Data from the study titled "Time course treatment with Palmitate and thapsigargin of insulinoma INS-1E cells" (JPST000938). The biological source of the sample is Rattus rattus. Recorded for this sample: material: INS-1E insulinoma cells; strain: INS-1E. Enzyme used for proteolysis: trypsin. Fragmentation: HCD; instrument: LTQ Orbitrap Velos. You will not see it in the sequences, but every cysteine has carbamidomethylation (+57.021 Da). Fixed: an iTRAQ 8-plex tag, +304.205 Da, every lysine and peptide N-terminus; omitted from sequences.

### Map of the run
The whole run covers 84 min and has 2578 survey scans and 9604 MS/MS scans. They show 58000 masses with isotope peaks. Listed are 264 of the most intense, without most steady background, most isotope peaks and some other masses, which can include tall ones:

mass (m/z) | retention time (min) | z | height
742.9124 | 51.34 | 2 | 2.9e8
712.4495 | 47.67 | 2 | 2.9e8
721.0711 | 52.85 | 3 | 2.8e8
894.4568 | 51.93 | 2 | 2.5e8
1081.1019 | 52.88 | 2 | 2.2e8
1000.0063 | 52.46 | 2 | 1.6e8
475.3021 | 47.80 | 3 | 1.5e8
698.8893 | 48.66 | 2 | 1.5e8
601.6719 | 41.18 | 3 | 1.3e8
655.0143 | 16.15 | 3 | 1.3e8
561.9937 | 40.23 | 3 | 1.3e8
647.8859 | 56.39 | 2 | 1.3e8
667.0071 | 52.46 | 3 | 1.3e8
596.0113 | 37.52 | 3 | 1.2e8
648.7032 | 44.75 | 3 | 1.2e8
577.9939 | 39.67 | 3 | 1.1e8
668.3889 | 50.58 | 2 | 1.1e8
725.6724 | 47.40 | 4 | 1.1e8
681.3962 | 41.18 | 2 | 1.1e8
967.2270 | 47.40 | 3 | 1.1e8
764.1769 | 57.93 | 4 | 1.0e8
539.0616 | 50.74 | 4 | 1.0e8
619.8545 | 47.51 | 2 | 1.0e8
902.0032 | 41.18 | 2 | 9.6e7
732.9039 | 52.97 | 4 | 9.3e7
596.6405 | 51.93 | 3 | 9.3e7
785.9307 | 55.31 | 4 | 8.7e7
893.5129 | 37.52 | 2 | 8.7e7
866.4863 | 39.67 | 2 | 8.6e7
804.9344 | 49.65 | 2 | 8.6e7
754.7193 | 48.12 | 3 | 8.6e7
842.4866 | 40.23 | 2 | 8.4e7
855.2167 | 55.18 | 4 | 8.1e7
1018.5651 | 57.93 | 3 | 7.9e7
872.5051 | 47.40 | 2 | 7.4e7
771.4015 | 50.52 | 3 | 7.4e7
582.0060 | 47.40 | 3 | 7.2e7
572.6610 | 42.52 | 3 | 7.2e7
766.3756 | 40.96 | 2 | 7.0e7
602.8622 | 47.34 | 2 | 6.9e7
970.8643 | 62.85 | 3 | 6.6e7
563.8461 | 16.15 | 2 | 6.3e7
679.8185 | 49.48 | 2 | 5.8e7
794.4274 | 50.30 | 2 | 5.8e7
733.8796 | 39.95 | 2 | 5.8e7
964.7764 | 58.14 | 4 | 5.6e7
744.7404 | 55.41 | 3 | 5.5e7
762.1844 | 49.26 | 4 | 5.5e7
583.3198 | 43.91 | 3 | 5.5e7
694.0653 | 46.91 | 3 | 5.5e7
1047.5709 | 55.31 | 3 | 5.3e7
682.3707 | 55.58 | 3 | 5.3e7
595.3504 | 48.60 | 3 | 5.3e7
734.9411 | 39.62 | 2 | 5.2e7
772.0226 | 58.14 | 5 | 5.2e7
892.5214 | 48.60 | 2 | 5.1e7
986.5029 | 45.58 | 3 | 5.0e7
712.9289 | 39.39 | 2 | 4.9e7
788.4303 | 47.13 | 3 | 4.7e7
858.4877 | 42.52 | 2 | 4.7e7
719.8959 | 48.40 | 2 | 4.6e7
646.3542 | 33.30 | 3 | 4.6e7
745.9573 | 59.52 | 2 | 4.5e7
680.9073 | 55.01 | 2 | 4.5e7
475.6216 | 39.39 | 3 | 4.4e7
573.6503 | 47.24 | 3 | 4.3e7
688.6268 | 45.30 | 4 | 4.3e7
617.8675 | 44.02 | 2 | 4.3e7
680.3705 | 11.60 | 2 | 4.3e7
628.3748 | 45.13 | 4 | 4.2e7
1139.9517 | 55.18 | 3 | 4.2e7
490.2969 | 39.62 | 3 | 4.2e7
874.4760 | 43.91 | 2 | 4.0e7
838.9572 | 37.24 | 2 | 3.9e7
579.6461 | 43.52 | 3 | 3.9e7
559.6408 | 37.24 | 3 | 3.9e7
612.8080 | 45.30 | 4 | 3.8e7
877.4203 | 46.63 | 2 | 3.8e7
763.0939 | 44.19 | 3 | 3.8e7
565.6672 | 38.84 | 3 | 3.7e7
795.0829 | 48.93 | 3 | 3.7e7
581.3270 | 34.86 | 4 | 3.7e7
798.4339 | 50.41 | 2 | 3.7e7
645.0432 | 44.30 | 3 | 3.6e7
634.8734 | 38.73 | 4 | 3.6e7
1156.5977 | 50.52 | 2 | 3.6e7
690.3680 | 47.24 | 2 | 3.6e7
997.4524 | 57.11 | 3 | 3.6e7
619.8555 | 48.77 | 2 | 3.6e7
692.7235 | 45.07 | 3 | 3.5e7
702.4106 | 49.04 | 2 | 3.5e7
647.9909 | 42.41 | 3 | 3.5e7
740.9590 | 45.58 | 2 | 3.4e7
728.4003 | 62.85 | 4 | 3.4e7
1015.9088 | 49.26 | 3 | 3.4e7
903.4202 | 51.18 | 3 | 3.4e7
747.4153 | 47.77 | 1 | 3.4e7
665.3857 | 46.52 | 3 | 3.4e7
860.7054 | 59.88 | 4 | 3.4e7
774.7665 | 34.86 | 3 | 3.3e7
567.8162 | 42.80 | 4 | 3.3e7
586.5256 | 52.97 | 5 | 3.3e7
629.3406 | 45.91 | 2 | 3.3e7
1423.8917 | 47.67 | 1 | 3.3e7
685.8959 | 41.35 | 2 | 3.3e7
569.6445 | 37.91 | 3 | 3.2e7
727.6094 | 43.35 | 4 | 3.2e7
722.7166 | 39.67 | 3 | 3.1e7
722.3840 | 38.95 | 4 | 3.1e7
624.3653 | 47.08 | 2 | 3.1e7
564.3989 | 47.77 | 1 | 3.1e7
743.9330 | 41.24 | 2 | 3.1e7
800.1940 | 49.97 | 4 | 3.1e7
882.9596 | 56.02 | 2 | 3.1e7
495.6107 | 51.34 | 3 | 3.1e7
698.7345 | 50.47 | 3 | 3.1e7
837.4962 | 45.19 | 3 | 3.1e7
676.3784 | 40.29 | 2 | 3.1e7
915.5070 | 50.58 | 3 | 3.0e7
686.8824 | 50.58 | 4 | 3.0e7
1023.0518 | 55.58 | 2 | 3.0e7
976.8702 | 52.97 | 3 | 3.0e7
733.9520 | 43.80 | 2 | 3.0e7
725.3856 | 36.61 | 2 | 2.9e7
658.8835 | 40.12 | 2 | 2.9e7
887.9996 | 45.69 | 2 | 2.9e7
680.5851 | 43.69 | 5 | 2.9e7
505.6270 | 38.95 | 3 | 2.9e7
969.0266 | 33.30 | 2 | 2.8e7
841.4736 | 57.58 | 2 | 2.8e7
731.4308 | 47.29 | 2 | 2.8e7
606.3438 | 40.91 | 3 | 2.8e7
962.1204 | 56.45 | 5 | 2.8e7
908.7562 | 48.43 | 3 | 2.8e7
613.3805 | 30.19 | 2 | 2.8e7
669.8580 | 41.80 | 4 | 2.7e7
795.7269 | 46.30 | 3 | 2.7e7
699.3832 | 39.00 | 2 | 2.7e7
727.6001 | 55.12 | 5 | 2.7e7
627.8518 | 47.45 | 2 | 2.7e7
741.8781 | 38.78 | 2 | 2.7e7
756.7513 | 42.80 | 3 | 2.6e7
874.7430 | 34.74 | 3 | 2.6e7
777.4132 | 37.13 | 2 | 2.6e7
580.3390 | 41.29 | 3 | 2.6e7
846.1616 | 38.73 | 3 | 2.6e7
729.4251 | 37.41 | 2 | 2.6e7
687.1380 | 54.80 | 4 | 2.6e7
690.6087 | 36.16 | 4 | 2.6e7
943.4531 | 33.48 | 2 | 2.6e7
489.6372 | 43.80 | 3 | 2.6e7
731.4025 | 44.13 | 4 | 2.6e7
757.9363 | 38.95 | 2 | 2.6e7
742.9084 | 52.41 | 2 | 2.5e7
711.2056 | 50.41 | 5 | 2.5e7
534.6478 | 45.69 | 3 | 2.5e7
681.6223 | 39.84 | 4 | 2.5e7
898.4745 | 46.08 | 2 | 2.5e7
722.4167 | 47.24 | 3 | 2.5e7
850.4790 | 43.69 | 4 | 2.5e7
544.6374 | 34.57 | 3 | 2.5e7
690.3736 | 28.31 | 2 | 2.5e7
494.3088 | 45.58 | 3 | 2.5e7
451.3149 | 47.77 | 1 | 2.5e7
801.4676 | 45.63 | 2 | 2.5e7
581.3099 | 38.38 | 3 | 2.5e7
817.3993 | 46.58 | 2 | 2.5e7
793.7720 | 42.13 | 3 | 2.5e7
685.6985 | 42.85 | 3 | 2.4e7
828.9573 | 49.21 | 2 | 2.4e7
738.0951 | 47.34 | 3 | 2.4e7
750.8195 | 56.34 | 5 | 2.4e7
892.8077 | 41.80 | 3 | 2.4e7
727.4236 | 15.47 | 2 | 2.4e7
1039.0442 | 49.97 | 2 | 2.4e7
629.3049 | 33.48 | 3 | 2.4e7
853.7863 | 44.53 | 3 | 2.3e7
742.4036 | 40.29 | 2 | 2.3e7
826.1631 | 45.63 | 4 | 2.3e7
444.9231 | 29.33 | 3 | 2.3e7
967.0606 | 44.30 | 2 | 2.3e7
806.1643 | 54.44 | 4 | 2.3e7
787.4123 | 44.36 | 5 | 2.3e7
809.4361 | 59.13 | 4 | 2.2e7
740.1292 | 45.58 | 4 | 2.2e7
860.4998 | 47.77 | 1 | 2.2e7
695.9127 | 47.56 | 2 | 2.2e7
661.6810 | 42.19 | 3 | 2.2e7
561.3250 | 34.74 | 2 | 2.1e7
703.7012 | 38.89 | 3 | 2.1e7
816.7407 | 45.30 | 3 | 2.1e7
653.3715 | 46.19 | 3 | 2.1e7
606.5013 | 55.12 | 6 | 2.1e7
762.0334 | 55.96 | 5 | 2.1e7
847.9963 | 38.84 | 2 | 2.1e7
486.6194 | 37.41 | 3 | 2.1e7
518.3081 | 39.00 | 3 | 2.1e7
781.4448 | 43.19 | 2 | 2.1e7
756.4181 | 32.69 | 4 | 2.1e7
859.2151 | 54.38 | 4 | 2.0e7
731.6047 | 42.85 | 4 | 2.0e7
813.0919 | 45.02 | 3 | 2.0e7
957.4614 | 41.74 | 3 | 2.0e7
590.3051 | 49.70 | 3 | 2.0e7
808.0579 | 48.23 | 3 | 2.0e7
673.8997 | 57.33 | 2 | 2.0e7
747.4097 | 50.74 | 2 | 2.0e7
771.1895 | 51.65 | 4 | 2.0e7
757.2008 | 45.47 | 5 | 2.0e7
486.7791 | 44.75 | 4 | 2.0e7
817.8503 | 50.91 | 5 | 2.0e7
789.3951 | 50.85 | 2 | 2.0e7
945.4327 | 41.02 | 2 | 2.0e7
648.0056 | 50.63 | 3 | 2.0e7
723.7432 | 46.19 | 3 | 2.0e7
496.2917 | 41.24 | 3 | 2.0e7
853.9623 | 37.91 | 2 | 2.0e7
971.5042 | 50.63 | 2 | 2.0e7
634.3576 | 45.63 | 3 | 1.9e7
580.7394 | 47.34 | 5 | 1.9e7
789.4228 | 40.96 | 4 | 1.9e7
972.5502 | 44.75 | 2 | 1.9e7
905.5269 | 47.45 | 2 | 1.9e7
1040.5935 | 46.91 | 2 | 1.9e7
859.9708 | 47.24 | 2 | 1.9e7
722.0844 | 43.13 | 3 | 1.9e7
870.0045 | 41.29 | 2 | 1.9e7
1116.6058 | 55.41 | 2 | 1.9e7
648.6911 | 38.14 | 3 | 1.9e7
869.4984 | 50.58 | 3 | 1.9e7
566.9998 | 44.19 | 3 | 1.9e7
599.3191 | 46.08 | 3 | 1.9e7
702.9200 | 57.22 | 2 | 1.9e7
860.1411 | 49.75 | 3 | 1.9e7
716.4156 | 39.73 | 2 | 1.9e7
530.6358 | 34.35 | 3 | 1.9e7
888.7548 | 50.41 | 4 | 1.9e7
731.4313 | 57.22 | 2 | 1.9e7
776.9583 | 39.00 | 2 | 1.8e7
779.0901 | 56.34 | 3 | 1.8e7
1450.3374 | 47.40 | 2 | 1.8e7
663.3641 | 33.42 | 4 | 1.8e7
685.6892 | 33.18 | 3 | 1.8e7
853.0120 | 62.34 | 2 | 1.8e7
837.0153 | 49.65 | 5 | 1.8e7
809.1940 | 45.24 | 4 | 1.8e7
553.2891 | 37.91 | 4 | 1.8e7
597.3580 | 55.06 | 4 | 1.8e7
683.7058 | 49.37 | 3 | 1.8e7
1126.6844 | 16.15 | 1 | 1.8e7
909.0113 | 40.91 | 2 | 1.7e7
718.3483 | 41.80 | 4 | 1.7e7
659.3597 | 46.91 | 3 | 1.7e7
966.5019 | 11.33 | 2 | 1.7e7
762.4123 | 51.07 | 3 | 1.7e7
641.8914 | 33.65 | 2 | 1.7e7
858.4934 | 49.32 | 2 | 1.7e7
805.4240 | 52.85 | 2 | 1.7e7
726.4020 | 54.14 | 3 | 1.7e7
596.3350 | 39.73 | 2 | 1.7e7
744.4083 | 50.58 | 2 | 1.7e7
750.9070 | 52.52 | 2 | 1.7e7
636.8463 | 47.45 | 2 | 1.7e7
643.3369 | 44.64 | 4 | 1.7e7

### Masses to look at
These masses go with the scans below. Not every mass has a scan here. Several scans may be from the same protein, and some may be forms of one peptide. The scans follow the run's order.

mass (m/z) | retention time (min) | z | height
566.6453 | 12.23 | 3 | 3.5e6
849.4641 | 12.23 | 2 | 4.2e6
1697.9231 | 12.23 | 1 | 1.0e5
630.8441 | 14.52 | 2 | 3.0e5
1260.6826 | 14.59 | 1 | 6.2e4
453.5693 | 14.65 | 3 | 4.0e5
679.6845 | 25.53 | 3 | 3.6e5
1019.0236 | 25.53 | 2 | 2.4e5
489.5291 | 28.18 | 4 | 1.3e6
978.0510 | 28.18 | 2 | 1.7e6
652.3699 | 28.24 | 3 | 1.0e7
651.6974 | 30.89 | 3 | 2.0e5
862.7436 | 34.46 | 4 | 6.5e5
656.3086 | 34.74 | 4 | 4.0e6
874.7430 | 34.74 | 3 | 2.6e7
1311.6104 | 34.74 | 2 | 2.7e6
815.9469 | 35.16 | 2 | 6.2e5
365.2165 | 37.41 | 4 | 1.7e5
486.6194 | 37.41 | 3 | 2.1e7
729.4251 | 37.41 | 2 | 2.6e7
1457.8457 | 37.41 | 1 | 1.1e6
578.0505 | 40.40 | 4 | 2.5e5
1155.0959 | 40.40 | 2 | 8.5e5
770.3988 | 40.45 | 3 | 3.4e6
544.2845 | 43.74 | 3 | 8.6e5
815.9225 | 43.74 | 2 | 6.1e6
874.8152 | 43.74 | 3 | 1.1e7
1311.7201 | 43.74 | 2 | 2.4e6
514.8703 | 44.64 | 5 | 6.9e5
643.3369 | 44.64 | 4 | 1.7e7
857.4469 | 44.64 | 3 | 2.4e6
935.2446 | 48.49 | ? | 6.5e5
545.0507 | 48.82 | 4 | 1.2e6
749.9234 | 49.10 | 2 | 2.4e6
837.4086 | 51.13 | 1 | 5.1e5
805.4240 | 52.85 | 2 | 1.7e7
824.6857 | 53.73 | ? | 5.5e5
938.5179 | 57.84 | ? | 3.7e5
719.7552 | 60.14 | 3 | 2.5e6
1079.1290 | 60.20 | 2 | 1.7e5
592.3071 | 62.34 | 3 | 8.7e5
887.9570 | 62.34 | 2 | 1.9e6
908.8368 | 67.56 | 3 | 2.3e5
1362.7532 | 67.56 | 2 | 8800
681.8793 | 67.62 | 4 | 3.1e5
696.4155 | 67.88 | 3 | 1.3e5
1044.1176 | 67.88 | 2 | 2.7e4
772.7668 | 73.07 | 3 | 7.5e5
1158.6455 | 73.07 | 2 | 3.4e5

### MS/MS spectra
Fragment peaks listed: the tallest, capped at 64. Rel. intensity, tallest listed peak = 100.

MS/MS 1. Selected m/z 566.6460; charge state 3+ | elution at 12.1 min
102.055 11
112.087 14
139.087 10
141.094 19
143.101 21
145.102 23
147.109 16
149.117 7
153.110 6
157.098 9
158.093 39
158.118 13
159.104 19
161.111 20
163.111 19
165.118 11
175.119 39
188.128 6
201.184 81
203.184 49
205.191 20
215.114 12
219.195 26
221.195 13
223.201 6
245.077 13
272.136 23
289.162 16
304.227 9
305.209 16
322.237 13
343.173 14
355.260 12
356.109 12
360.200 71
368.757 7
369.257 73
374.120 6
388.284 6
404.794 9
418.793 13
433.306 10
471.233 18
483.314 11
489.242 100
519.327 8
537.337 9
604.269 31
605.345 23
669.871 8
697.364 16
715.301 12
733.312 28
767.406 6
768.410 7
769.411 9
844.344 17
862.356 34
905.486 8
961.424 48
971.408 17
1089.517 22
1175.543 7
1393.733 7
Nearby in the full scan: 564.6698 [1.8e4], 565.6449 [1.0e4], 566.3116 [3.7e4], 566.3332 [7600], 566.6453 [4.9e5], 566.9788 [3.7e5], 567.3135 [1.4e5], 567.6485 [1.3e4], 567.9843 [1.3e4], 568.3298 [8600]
Peak labels: y1 175.12, y3 289.16, y4 360.20, y5 489.24, y6 604.27, y7 733.31, y8 862.36, y9 961.42, b1(2+) 369.26, b2(2+) 418.79, b3(2+) 483.31, b5(2+) 605.35, b6(2+) 669.87, y1-NH3 158.09, y2-NH3 215.11, y3-NH3 272.14, y4-NH3 343.17, y5-H2O 471.23, y7-H2O 715.30, y8-H2O 844.34, int ED 245.08, int EED-H2O 356.11, int EED 374.12, Imm-E 102.06, Imm-R-NH3 112.09, tag ion 305.21
Candidate peptides: {"KVEEDEAGGR": 0.99}

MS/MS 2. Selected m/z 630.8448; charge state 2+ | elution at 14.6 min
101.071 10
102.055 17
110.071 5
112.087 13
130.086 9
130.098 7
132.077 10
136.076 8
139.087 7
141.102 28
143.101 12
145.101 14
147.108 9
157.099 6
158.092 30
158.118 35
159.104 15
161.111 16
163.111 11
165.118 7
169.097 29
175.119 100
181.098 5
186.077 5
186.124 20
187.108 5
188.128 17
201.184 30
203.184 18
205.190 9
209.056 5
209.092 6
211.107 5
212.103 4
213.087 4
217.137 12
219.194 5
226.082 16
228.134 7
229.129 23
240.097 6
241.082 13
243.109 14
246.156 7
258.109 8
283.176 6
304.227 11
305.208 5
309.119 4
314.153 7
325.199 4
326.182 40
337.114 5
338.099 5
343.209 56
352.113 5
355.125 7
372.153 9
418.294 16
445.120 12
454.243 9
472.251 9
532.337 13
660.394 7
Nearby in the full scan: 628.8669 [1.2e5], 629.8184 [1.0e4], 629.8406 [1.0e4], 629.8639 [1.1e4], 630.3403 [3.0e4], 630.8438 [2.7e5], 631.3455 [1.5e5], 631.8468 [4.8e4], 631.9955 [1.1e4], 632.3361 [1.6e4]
Peak labels: y1 175.12, y2 246.16, y3 343.21, y4 472.25, b1 418.29, b2 532.34, b3 660.39, y1-NH3 158.09, y2-NH3 229.13, y3-H2O 325.20, y3-NH3 326.18, y4-H2O 454.24, int NQE 372.15, Imm-Q 101.07, Imm-E 102.06, Imm-R-NH3 112.09, tag ion 305.21
Candidate peptides: {"LNQEEPAR": 0.99}

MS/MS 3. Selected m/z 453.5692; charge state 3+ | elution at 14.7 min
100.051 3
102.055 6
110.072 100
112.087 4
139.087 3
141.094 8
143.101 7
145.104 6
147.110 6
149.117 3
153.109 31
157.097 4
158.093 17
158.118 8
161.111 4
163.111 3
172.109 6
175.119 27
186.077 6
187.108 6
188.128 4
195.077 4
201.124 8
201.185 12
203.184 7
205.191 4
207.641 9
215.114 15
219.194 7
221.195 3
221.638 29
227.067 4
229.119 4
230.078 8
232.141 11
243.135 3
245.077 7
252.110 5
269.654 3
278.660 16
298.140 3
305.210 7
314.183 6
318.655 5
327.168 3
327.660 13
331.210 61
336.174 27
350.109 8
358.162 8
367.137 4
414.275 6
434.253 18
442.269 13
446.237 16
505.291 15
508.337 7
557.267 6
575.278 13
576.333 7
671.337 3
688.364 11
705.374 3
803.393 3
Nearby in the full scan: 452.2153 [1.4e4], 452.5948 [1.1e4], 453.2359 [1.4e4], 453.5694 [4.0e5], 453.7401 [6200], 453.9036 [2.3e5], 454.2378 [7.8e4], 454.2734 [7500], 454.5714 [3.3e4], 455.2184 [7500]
Peak labels: y1 175.12, y2 232.14, y3 331.21, y4 446.24, y5 575.28, y6 688.36, y7 803.39, b1 442.27, b1(2+) 221.64, b2(2+) 278.66, b3 671.34, b3(2+) 336.17, y1-NH3 158.09, y2-NH3 215.11, y3-NH3 314.18, y5-H2O 557.27, b2-H2O(2+) 269.65, b3-H2O(2+) 327.17, b3-NH3(2+) 327.66, a1 414.28, int VG 157.10, int DL-CO 201.12, int ED-H2O 227.07, int DL 229.12, int ND 230.08, int LE 243.14, int ED 245.08, int DLE 358.16, Imm-E 102.06, Imm-H 110.07, Imm-R-NH3 112.09, tag ion 305.21
Candidate peptides: {"HNDLEDVGR": 0.99}

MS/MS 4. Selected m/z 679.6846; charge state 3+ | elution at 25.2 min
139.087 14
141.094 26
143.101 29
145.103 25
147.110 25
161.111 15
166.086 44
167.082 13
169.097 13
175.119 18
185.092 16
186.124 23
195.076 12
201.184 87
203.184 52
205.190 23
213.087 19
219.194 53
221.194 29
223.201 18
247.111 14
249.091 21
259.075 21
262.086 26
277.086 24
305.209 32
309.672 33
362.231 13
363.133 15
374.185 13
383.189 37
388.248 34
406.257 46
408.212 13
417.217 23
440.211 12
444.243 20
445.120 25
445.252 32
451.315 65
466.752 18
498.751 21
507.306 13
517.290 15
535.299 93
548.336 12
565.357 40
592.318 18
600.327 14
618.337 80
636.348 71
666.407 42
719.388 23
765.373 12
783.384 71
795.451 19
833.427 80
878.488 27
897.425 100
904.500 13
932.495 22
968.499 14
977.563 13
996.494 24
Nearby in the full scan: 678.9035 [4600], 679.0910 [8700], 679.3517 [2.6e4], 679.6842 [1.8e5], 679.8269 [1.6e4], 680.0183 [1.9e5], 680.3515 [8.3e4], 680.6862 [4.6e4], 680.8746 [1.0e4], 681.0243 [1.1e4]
Peak labels: y1 451.32, y2 565.36, y3 666.41, y4 795.45, b1 406.26, b2 535.30, b3 636.35, b4 783.38, b5 897.43, b6 996.49, y2-NH3 548.34, y5-CH4SO 878.49, y6-CH4SO 977.56, b2-H2O 517.29, b3-H2O 618.34, b4-CH4SO 719.39, b4-H2O 765.37, b5-CH4SO 833.43, b6-CH4SO 932.50, a2 507.31, a6 968.50, int TM[+15.9949]N 363.13, tag ion 305.21
Candidate peptides: {"TETM[+15.9949]NVVM[+15.9949]ETNK": 0.99}

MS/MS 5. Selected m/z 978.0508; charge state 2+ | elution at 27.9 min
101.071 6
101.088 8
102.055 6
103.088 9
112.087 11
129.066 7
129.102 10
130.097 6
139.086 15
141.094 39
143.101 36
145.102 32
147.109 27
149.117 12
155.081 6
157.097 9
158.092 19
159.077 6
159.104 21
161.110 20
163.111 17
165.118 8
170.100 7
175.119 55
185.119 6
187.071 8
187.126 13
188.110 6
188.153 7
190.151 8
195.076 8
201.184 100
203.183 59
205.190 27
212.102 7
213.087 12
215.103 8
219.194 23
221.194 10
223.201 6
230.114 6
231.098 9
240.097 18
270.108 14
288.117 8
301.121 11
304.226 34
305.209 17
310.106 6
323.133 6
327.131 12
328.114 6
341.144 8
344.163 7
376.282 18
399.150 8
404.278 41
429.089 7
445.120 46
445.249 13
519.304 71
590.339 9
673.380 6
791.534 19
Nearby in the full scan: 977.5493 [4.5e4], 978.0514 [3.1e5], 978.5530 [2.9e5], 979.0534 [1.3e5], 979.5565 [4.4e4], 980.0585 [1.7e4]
Peak labels: y1 175.12, y4 791.53, b1 404.28, b2 519.30, b3 590.34, y1-NH3 158.09, b4-H2O 673.38, a1 376.28, int DAT-H2O 270.11, int DAT 288.12, Imm-Q 101.07, Imm-E 102.06, Imm-R-NH3 112.09, tag ion 305.21
Candidate peptides: {"VDATEQTDLAKR": 0.90}

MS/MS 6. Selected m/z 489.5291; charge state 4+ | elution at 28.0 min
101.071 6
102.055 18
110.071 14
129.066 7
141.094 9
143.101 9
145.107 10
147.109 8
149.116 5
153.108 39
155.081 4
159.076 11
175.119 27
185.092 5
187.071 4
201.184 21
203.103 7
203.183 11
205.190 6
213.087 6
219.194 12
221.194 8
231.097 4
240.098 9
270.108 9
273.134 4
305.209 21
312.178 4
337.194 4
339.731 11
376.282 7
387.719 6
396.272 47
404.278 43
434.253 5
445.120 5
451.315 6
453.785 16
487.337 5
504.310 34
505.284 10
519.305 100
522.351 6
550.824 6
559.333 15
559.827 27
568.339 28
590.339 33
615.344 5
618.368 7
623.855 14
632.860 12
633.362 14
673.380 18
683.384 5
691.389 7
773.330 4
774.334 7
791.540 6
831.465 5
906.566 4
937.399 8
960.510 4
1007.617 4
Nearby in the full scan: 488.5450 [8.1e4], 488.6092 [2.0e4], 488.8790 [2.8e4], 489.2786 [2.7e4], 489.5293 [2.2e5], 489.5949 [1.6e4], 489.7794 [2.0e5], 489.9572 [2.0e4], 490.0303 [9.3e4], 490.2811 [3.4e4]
The same neutral mass as scan 5, at another charge and at about the same time. Shared peaks include scan 5's b1, b2, b3, y1 and y4.
Peak labels: y1 175.12, y3(2+) 339.73, y4 791.54, y4(2+) 396.27, y5 906.57, y5(2+) 453.79, y6 1007.62, y6(2+) 504.31, y7(2+) 568.34, y8(2+) 632.86, y9(2+) 683.38, b1 404.28, b2 519.31, b3 590.34, b4 691.39, y7-H2O(2+) 559.33, y7-NH3(2+) 559.83, y8-H2O(2+) 623.86, b4-H2O 673.38, a1 376.28, int DA-CO 159.08, int DA 187.07, int TE-CO 203.10, int TE-H2O 213.09, int TE 231.10, Imm-Q 101.07, Imm-E 102.06, tag ion 305.21, y8(2+) 13C 633.36
Candidate peptides: {"VDATEQTDLAKR": 0.99}

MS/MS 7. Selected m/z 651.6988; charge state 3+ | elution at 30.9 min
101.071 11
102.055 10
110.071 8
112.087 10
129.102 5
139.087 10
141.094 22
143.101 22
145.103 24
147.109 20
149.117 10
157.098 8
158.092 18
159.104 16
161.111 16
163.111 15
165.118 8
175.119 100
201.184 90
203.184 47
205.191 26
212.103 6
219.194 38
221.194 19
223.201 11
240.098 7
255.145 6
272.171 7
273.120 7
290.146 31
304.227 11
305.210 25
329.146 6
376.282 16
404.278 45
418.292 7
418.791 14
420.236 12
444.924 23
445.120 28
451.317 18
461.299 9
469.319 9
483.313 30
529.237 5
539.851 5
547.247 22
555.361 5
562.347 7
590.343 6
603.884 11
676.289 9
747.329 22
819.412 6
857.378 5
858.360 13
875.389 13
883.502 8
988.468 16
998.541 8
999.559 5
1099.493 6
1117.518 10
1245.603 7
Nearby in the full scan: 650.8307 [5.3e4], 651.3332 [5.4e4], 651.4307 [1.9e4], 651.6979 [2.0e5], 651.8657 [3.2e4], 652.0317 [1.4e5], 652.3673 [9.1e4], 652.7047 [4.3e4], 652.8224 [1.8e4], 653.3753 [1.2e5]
Peak labels: y1 175.12, y2 290.15, y4 547.25, y5 676.29, y6 747.33, y7 875.39, y8 988.47, y9 1117.52, b1 404.28, b2(2+) 418.79, b3(2+) 483.31, b4(2+) 539.85, b5(2+) 603.88, y1-NH3 158.09, y2-NH3 273.12, y4-H2O 529.24, y7-H2O 857.38, y7-NH3 858.36, y9-H2O 1099.49, a1 376.28, int QAE 329.15, Imm-Q 101.07, Imm-E 102.06, Imm-R-NH3 112.09, tag ion 305.21
Candidate peptides: {"VKELQAEQEDR": 0.99}

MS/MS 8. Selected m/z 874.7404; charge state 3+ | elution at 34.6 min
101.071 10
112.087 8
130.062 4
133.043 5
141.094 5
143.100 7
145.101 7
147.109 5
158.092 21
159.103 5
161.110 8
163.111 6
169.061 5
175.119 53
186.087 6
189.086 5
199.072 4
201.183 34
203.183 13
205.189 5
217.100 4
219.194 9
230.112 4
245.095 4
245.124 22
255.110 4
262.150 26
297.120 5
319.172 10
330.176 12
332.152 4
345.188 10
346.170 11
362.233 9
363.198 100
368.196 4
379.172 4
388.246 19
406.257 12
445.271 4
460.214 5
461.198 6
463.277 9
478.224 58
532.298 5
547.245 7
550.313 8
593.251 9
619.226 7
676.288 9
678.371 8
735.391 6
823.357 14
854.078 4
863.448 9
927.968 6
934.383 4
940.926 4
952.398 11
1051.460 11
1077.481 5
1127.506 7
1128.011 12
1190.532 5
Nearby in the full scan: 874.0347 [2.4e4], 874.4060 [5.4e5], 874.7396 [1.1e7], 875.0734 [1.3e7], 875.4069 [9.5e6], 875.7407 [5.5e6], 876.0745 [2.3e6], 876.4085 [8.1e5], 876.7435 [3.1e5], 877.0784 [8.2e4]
Peak labels: y1 175.12, y2 262.15, y3 363.20, y4 478.22, y5 593.25, b1 406.26, b2 463.28, b3 550.31, b4 678.37, b5 735.39, b6 863.45, y1-NH3 158.09, y2-NH3 245.12, y3-H2O 345.19, y3-NH3 346.17, y4-H2O 460.21, y4-NH3 461.20, y6-CH4SO 676.29, y7-CH4SO 823.36, y8-CH4SO 952.40, y9-CH4SO 1051.46, b2-H2O 445.27, b3-H2O 532.30, int QG 186.09, int TS 189.09, int TQ 230.11, Imm-Q 101.07, Imm-R-NH3 112.09, Imm-C(cam) 133.04
Candidate peptides: {"TGSQGQCTQVRVEFM[+15.9949]DDTSR": 0.99}

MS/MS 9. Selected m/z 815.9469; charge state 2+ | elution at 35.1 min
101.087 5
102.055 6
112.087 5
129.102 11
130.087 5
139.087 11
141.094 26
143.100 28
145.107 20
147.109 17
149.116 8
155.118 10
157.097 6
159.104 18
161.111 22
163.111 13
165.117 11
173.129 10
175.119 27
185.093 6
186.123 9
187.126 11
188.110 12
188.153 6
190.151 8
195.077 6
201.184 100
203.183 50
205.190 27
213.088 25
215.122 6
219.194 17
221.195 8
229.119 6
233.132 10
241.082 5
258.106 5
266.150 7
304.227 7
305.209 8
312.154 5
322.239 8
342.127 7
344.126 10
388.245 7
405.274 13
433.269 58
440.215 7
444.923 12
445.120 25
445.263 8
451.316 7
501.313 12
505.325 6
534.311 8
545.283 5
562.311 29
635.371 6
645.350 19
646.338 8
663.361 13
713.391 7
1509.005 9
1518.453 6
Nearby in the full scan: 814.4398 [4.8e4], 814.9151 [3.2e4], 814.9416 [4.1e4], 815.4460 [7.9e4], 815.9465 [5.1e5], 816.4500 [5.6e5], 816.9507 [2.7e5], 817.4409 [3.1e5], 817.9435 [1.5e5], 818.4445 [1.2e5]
Peak labels: no assignments
Candidate peptides: no peptide assigned

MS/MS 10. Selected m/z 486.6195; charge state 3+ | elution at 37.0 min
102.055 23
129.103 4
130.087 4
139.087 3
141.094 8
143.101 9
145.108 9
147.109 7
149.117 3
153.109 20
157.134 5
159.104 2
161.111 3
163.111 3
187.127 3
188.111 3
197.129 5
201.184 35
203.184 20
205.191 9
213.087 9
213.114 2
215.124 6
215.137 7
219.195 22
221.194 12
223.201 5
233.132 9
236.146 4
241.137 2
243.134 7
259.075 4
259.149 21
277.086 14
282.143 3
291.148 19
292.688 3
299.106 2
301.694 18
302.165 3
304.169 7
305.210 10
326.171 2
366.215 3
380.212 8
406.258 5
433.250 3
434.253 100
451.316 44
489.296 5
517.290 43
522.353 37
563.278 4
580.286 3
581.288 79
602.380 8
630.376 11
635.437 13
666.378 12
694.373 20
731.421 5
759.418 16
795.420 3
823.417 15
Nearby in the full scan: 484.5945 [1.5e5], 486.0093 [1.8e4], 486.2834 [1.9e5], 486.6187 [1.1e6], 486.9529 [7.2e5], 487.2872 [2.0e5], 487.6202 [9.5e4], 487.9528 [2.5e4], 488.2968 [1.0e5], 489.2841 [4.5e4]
Peak labels: y1 451.32, y2 522.35, y3 635.44, b1 434.25, b2 581.29, b3 694.37, b4 823.42, b2-CH4SO 517.29, b2-H2O 563.28, b3-CH4SO 630.38, b4-CH4SO 759.42, a1 406.26, a3 666.38, a4 795.42, int LE-CO 215.14, int LE 243.13, Imm-E 102.06, tag ion 305.21
Candidate peptides: {"EM[+15.9949]LELAK": 0.98}

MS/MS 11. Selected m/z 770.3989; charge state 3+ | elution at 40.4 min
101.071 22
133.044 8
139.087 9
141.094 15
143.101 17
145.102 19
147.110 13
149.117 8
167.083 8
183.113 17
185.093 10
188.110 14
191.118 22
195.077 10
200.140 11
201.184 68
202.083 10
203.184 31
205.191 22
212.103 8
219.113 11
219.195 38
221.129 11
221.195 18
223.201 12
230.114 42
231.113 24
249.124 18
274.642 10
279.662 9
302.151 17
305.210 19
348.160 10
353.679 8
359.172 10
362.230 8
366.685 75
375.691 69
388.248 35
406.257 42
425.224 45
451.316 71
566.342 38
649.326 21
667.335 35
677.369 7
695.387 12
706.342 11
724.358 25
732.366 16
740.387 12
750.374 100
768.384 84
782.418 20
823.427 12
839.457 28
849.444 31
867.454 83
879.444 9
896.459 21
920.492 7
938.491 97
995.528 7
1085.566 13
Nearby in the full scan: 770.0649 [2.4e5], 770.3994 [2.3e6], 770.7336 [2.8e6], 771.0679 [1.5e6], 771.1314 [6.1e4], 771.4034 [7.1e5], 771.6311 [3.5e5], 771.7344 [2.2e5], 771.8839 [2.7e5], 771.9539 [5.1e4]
Peak labels: y1 451.32, y2 566.34, y3 695.39, y4 782.42, y5 896.46, y6 995.53, b1 406.26, b3 667.34, b4 768.38, b5 867.45, b6 938.49, b7 1085.57, y3-H2O 677.37, y5-NH3 879.44, b3-H2O 649.33, b4-H2O 750.37, b5-H2O 849.44, a4 740.39, a5 839.46, int AF-CO 191.12, int NS 202.08, int TQ-H2O 212.10, int AF 219.11, int FT-CO 221.13, int TQ 230.11, int FT-H2O 231.11, int FT 249.12, Imm-Q 101.07, Imm-C(cam) 133.04, tag ion 305.21
Candidate peptides: {"TCTTVAFTQVNSEDK": 0.99}

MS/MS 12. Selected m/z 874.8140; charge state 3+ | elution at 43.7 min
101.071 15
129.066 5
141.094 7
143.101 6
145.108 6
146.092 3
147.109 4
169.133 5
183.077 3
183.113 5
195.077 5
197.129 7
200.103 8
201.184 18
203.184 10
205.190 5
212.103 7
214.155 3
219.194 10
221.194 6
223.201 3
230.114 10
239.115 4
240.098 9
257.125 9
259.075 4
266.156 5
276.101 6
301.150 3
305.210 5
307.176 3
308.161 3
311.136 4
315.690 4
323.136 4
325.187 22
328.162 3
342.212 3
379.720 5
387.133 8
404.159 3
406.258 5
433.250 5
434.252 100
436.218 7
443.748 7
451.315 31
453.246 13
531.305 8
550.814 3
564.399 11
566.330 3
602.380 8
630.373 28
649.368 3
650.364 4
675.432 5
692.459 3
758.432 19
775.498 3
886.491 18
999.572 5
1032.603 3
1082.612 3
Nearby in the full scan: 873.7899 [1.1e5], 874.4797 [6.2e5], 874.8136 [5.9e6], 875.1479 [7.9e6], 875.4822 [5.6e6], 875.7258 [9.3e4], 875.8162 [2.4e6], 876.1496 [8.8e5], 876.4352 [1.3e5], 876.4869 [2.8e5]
Peak labels: y1 451.32, y2 564.40, y3 692.46, b1 434.25, b2 531.31, b3 630.37, b4 758.43, b5 886.49, b6 999.57, y3-NH3 675.43, y4-CH4SO 775.50, y6-CH4SO 1032.60, b7-H2O 1082.61, a1 406.26, a3 602.38, int PV-CO 169.13, int PV 197.13, int QA 200.10, int TQ-H2O 212.10, int TQ 230.11, int QQ 257.13, int QM[+15.9949] 276.10, int TQA 301.15, int PVQ 325.19, int QAQ 328.16, int QM[+15.9949]Q 404.16, int PVQQ 453.25, int PVQQL 566.33, Imm-Q 101.07, tag ion 305.21
Candidate peptides: {"EPVQQLTQAQVEQM[+15.9949]QLK": 0.99}

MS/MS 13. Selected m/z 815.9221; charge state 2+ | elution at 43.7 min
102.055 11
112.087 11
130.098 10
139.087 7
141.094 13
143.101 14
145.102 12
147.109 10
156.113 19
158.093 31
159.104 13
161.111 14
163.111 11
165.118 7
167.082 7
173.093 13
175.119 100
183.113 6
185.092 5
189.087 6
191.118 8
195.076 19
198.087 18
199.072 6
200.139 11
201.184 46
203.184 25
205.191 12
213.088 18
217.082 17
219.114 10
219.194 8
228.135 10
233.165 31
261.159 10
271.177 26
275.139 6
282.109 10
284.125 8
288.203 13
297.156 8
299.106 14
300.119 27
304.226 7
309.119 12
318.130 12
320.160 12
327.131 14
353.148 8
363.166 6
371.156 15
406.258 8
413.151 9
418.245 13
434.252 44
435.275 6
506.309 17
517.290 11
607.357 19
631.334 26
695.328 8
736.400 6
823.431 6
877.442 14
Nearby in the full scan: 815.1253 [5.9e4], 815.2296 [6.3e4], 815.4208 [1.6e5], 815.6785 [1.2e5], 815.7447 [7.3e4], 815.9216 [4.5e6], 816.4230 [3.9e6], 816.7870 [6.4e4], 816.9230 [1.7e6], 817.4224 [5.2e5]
Peak labels: y1 175.12, y2 288.20, y3 435.28, y4 506.31, y5 607.36, y6 736.40, y7 823.43, b1 434.25, b3 695.33, y1-NH3 158.09, y2-NH3 271.18, y3-NH3 418.25, b2-CH4SO 517.29, b3-CH4SO 631.33, b5-H2O 877.44, a1 406.26, int SET-H2O 300.12, int SET 318.13, int TAF 320.16, Imm-E 102.06, Imm-R-NH3 112.09
Candidate peptides: {"EM[+15.9949]NLSETAFIR": 0.99}

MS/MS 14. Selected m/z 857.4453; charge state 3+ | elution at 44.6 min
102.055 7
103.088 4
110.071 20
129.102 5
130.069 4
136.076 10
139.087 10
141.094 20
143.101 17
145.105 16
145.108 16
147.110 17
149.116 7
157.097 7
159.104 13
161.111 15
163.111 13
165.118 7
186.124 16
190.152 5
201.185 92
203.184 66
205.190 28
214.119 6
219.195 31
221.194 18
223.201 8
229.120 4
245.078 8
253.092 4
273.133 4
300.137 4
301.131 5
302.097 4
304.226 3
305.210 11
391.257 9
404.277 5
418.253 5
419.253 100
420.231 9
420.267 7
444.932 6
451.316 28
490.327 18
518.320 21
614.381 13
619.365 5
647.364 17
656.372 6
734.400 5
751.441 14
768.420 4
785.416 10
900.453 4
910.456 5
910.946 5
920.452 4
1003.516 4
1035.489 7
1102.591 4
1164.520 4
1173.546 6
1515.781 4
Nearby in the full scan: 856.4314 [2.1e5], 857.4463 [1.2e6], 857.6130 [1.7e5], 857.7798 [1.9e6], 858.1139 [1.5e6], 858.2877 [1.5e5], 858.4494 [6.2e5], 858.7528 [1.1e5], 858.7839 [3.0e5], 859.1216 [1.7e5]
Peak labels: y1 451.32, y2 614.38, y3 751.44, y10(2+) 768.42, b1 419.25, b2 518.32, b3 647.36, b4 734.40, b6 920.45, b7 1035.49, b8 1164.52, b14(2+) 910.46, a1 391.26, a2 490.33, a3 619.37, int GED 302.10, Imm-E 102.06, Imm-H 110.07, Imm-Y 136.08, tag ion 305.21, b14(2+) 13C 910.95
Candidate peptides: {"NVESGEDELASRLDHYK": 0.99}

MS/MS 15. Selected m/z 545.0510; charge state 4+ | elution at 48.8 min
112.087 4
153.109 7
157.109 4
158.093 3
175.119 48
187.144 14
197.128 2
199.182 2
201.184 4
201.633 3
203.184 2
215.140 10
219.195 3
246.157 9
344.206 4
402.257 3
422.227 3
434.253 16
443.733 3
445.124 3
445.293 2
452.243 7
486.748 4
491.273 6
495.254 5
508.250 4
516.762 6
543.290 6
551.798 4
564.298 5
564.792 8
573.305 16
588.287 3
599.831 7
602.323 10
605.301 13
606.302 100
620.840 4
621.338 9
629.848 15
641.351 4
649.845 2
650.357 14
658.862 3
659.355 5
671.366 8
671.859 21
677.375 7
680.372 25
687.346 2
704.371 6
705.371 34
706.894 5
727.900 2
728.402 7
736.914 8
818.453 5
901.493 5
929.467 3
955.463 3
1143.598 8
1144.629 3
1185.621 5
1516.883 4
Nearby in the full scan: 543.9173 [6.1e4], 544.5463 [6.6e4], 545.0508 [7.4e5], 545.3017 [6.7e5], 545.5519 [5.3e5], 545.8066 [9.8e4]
Peak labels: y1 175.12, y3 402.26, y3(2+) 201.63, y5(2+) 344.21, y7(2+) 452.24, y8(2+) 516.76, y9(2+) 573.31, y10(2+) 629.85, y11(2+) 680.37, y12(2+) 736.91, b1 434.25, b2 491.27, b3 606.30, b4 705.37, b5 818.45, y1-H2O 157.11, y1-NH3 158.09, y7-NH3(2+) 443.73, y8-NH3(2+) 508.25, y9-H2O(2+) 564.30, y9-NH3(2+) 564.79, y10-H2O(2+) 620.84, y10-NH3(2+) 621.34, y11-H2O(2+) 671.37, y11-NH3(2+) 671.86, y12-H2O(2+) 727.90, y12-NH3(2+) 728.40, b3-H2O 588.29, b6-H2O 901.49, a4 677.38, int LT-CO 187.14, int LT-H2O 197.13, int LT 215.14, Imm-R-NH3 112.09
Candidate peptides: {"EGDVLTLLESEREARR": 0.99}

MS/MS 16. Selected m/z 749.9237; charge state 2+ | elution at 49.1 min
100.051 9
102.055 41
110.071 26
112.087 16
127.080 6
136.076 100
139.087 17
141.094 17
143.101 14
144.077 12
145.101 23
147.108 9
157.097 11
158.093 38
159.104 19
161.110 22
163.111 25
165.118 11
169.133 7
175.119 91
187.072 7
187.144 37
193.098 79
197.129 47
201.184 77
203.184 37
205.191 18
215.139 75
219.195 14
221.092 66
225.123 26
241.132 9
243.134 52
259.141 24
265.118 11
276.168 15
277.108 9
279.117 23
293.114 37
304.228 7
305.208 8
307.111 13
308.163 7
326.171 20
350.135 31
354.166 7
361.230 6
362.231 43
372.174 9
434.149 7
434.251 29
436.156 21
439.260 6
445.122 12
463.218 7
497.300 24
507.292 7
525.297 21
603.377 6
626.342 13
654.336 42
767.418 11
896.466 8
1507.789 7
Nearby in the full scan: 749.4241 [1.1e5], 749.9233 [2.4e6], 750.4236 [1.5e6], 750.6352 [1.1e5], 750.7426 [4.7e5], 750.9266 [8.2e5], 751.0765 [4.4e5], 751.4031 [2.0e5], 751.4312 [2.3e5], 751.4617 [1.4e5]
Peak labels: y1 175.12, y2 276.17, y5 603.38, b1 362.23, b2 525.30, b3 654.34, b4 767.42, b5 896.47, y1-NH3 158.09, y2-NH3 259.14, b2-H2O 507.29, a2 497.30, a3 626.34, int ELE-H2O 354.17, int ELE 372.17, Imm-E 102.06, Imm-R-NH3 112.09, Imm-Y 136.08, tag ion 305.21
Candidate peptides: {"GYELEITITR": 0.99}

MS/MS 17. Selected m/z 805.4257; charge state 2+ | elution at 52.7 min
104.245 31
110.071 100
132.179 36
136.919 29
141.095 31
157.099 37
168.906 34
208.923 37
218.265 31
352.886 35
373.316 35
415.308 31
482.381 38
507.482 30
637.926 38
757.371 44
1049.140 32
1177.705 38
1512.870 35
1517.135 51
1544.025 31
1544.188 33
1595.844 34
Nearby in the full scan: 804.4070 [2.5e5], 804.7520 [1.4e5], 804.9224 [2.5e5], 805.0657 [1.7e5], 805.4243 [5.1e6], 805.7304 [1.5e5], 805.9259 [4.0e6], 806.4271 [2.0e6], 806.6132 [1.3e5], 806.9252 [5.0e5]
Peak labels: no assignments
Candidate peptides: unidentified

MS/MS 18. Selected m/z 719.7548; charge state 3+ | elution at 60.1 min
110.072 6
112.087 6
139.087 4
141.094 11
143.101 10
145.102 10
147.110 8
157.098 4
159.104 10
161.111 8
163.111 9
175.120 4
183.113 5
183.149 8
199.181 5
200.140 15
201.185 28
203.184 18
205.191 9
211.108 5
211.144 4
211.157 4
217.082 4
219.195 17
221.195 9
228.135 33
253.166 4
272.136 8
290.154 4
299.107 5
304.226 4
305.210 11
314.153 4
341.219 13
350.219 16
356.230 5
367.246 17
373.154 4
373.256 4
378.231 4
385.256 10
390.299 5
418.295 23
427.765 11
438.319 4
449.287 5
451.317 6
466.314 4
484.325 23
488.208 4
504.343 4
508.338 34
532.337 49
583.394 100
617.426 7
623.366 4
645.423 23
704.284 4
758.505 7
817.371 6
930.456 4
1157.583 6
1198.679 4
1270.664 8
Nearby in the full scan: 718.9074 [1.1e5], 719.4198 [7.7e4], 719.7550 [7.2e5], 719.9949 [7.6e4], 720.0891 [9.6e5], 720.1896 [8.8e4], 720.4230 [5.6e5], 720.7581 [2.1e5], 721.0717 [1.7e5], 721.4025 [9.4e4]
Peak labels: y3 373.26, y5 583.39, y7(2+) 427.77, b1 418.30, b2 532.34, b3 645.42, b4 758.51, y3-NH3 356.23, a1 390.30, a2 504.34, a3 617.43, int NII 341.22, int PLR 367.25, int PLRV 466.31, int TDRD 488.21, Imm-R-NH3 112.09, tag ion 305.21
Candidate peptides: {"INIILSETDRDPLRVV": 0.90}

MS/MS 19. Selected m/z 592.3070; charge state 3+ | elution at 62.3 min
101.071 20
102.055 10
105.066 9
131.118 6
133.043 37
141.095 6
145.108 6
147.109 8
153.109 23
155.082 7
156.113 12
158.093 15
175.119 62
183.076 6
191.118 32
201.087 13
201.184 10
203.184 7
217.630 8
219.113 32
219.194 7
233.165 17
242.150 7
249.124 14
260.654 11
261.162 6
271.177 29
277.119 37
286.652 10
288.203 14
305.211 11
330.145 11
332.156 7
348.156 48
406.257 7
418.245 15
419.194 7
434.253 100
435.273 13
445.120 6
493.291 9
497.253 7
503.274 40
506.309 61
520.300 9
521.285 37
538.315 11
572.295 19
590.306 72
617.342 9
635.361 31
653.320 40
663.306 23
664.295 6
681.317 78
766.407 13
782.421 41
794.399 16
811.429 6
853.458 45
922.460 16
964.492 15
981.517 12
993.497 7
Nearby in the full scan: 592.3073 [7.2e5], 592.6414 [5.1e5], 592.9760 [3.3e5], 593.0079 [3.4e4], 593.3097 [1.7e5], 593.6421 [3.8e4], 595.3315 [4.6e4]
Peak labels: y1 175.12, y2 288.20, y3 435.27, y4 506.31, y6 782.42, y7 853.46, y8 981.52, b1 434.25, b2 521.29, b3 681.32, b4 794.40, b5 922.46, b6 993.50, y1-NH3 158.09, y2-NH3 271.18, y3-NH3 418.25, y5-H2O 617.34, y8-NH3 964.49, b2-H2O 503.27, b3-H2O 663.31, a1 406.26, a2 493.29, a3 653.32, a4 766.41, int EA-H2O 183.08, int AF-CO 191.12, int EA 201.09, int AF 219.11, int FL-CO 233.17, int LQ 242.15, int FE-CO 249.12, int FL 261.16, int FE 277.12, int AFE-H2O 330.15, int AFE 348.16, int AFEA 419.19, Imm-Q 101.07, Imm-E 102.06, Imm-C(cam) 133.04, tag ion 305.21
Candidate peptides: {"ESCLQAFEAFLR": 0.99}

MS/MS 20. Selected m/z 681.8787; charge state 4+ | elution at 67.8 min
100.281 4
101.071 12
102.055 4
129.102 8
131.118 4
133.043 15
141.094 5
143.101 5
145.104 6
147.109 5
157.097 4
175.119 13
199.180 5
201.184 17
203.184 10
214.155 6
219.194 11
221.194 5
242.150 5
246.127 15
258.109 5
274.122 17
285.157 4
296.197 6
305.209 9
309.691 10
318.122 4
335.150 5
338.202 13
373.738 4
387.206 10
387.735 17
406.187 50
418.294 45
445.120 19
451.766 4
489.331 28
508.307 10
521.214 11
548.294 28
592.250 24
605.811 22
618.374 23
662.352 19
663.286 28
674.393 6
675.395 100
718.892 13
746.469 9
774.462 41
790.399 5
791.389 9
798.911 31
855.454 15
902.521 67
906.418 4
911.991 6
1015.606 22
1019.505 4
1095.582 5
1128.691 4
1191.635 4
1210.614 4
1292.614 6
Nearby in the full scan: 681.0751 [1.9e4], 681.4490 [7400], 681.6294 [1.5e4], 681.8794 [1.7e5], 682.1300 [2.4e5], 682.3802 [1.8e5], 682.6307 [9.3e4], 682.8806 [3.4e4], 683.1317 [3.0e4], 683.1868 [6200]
Peak labels: y1 175.12, y2 335.15, y3 406.19, y4 521.21, y5 592.25, y6 663.29, y7 1095.58, y7(2+) 548.29, y8 1210.61, y8(2+) 605.81, y9(2+) 662.35, y10(2+) 718.89, y11(2+) 798.91, y12(2+) 855.45, y13(2+) 911.99, b1 418.29, b2 489.33, b3 618.37, b4 675.40, b5 774.46, b6 902.52, b7 1015.61, b8 1128.69, y2-NH3 318.12, y11-NH3(2+) 790.40, a5 746.47, int GV-CO 129.10, int GV 157.10, int QL-CO 214.16, int QL 242.15, int LC-CO 246.13, int AEG 258.11, int LC 274.12, int GVQ 285.16, int LLC 387.21, Imm-Q 101.07, Imm-E 102.06, Imm-C(cam) 133.04, tag ion 305.21
Candidate peptides: {"LAEGVQLLCLIDKAADACR": 0.99}

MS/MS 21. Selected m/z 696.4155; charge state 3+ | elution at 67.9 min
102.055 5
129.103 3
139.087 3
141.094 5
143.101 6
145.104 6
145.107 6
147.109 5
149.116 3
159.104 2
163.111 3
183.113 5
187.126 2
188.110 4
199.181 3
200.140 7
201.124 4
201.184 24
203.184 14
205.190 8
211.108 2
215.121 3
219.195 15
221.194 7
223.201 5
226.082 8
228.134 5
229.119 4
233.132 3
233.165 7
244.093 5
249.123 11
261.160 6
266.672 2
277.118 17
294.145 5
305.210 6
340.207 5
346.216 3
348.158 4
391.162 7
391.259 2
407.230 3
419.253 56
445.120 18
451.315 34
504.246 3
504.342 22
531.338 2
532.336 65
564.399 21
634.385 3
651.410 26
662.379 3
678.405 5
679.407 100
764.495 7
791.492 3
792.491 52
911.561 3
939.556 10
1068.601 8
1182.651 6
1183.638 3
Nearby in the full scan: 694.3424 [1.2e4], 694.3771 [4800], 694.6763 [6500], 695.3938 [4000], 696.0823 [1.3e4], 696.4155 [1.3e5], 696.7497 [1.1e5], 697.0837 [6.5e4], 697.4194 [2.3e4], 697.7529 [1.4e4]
Peak labels: y1 451.32, y2 564.40, b1 419.25, b2 532.34, b3 679.41, b4 792.49, b5 939.56, b6 1068.60, b7 1182.65, b3-NH3 662.38, a1 391.26, a2 504.34, a3 651.41, a4 764.50, a5 911.56, int NL-CO 200.14, int ID-CO 201.12, int EN-H2O 226.08, int NL 228.13, int ID 229.12, int LF-CO 233.17, int EN 244.09, int FE-CO 249.12, int LF 261.16, int FE 277.12, int FEN 391.16, int IFEN 504.25, Imm-E 102.06, tag ion 305.21, b7 13C 1183.64
Candidate peptides: {"NLFIFENLIDLK": 0.98}

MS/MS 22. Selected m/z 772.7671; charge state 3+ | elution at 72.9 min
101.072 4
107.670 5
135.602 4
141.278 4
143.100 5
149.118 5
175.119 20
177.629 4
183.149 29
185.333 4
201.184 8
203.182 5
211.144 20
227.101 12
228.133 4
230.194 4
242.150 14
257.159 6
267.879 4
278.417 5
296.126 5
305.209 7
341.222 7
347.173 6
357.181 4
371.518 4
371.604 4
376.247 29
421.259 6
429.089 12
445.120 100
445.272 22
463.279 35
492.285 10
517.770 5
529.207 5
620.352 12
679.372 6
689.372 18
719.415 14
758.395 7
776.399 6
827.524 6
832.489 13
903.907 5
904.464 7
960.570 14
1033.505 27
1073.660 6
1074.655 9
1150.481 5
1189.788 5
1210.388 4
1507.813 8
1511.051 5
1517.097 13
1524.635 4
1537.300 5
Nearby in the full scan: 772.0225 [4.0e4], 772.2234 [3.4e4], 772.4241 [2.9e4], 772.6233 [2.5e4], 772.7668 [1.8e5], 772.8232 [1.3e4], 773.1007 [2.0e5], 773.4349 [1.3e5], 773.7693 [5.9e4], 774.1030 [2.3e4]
Peak labels: y1 175.12, y3 421.26, y4 492.29, y5 620.35, y6 719.42, y7 832.49, y8 960.57, y9 1073.66, b1 376.25, b2 463.28, b4 689.37, b5 776.40, b6 904.46, b7 1033.51, y2-NH3 257.16, b2-H2O 445.27, b5-H2O 758.40, int PL-CO 183.15, int PL 211.14, int PE 227.10, int VQ 228.13, int IQ 242.15, int QLV 341.22, int QAF 347.17, Imm-Q 101.07, tag ion 305.21
Candidate peptides: {"ASPESQEPLIQLVQAFVR": 0.99}

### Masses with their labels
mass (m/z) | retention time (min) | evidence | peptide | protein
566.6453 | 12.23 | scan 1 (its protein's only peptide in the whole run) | KVEEDEAGGR | Ufd1 (rests on one peptide)
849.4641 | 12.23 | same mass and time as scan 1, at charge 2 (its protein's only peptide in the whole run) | KVEEDEAGGR | Ufd1 (rests on one peptide)
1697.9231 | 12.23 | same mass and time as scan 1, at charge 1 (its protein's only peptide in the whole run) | KVEEDEAGGR | Ufd1 (rests on one peptide)
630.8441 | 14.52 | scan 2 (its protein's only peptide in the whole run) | LNQEEPAR | Fyb1 (rests on one peptide)
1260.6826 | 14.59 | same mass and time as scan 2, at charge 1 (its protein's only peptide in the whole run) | LNQEEPAR | Fyb1 (rests on one peptide)
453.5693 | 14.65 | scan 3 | HNDLEDVGR | Aars2
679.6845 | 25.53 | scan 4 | TETM[+15.9949]NVVM[+15.9949]ETNK | Tpr
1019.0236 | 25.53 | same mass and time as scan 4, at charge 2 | TETM[+15.9949]NVVM[+15.9949]ETNK | Tpr
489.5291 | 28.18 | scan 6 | VDATEQTDLAKR | Pdia4
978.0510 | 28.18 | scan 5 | VDATEQTDLAKR | Pdia4
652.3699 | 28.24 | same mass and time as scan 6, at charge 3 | VDATEQTDLAKR | Pdia4
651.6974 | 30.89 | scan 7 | VKELQAEQEDR | Hdlbp
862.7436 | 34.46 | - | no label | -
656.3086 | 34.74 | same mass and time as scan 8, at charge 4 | TGSQGQCTQVRVEFM[+15.9949]DDTSR | Rps28
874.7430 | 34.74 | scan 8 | TGSQGQCTQVRVEFM[+15.9949]DDTSR | Rps28
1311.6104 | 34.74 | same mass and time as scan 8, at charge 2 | TGSQGQCTQVRVEFM[+15.9949]DDTSR | Rps28
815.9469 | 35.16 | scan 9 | no label | -
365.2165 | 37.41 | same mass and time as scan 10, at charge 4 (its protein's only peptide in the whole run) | EM[+15.9949]LELAK | Psmd14 (rests on one peptide)
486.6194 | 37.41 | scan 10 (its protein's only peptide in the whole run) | EM[+15.9949]LELAK | Psmd14 (rests on one peptide)
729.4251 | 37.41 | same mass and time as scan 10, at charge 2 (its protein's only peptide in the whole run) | EM[+15.9949]LELAK | Psmd14 (rests on one peptide)
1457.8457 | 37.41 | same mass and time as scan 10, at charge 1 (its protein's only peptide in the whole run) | EM[+15.9949]LELAK | Psmd14 (rests on one peptide)
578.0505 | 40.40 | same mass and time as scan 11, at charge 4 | TCTTVAFTQVNSEDK | Rpl7a
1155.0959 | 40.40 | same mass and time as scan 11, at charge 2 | TCTTVAFTQVNSEDK | Rpl7a
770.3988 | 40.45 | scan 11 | TCTTVAFTQVNSEDK | Rpl7a
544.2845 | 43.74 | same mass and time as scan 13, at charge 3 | EM[+15.9949]NLSETAFIR | Pbld
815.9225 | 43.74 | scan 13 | EM[+15.9949]NLSETAFIR | Pbld
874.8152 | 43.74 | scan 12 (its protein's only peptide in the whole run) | EPVQQLTQAQVEQM[+15.9949]QLK | Srm (rests on one peptide)
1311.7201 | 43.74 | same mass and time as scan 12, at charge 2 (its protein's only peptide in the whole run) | EPVQQLTQAQVEQM[+15.9949]QLK | Srm (rests on one peptide)
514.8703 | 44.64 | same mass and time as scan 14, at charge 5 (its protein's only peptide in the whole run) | NVESGEDELASRLDHYK | Pgam5 (rests on one peptide)
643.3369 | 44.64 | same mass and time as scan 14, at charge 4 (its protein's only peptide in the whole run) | NVESGEDELASRLDHYK | Pgam5 (rests on one peptide)
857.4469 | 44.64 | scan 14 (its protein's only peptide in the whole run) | NVESGEDELASRLDHYK | Pgam5 (rests on one peptide)
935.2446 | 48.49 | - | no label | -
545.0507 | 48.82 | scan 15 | EGDVLTLLESEREARR | Rps28
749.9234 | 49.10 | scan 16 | GYELEITITR | Iars1
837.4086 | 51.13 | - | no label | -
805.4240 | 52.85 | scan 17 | no label | -
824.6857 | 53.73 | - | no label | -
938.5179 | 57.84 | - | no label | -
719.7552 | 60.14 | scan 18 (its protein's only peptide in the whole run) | INIILSETDRDPLRVV | Nif3l1 (rests on one peptide)
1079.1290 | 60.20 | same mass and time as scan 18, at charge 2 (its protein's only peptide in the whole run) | INIILSETDRDPLRVV | Nif3l1 (rests on one peptide)
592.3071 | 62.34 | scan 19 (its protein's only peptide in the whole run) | ESCLQAFEAFLR | Cand2 (rests on one peptide)
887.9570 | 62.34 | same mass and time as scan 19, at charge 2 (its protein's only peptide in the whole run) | ESCLQAFEAFLR | Cand2 (rests on one peptide)
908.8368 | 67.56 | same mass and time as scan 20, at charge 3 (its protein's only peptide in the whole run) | LAEGVQLLCLIDKAADACR | Wdr11 (rests on one peptide)
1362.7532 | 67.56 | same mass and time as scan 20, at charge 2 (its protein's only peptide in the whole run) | LAEGVQLLCLIDKAADACR | Wdr11 (rests on one peptide)
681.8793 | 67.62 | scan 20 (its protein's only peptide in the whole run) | LAEGVQLLCLIDKAADACR | Wdr11 (rests on one peptide)
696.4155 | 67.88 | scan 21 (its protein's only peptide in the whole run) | NLFIFENLIDLK | Prkdc (rests on one peptide)
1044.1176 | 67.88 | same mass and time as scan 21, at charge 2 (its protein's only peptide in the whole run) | NLFIFENLIDLK | Prkdc (rests on one peptide)
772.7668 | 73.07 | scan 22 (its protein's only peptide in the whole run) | ASPESQEPLIQLVQAFVR | Nup188 (rests on one peptide)
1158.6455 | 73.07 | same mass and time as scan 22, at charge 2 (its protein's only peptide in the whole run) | ASPESQEPLIQLVQAFVR | Nup188 (rests on one peptide)

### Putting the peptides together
- Scans 8 and 15: 2 peptides of Small ribosomal subunit protein eS28 (Rps28, P62859, Rattus norvegicus). These scans cover residues 21-40 and 52-67 of its 69 residues.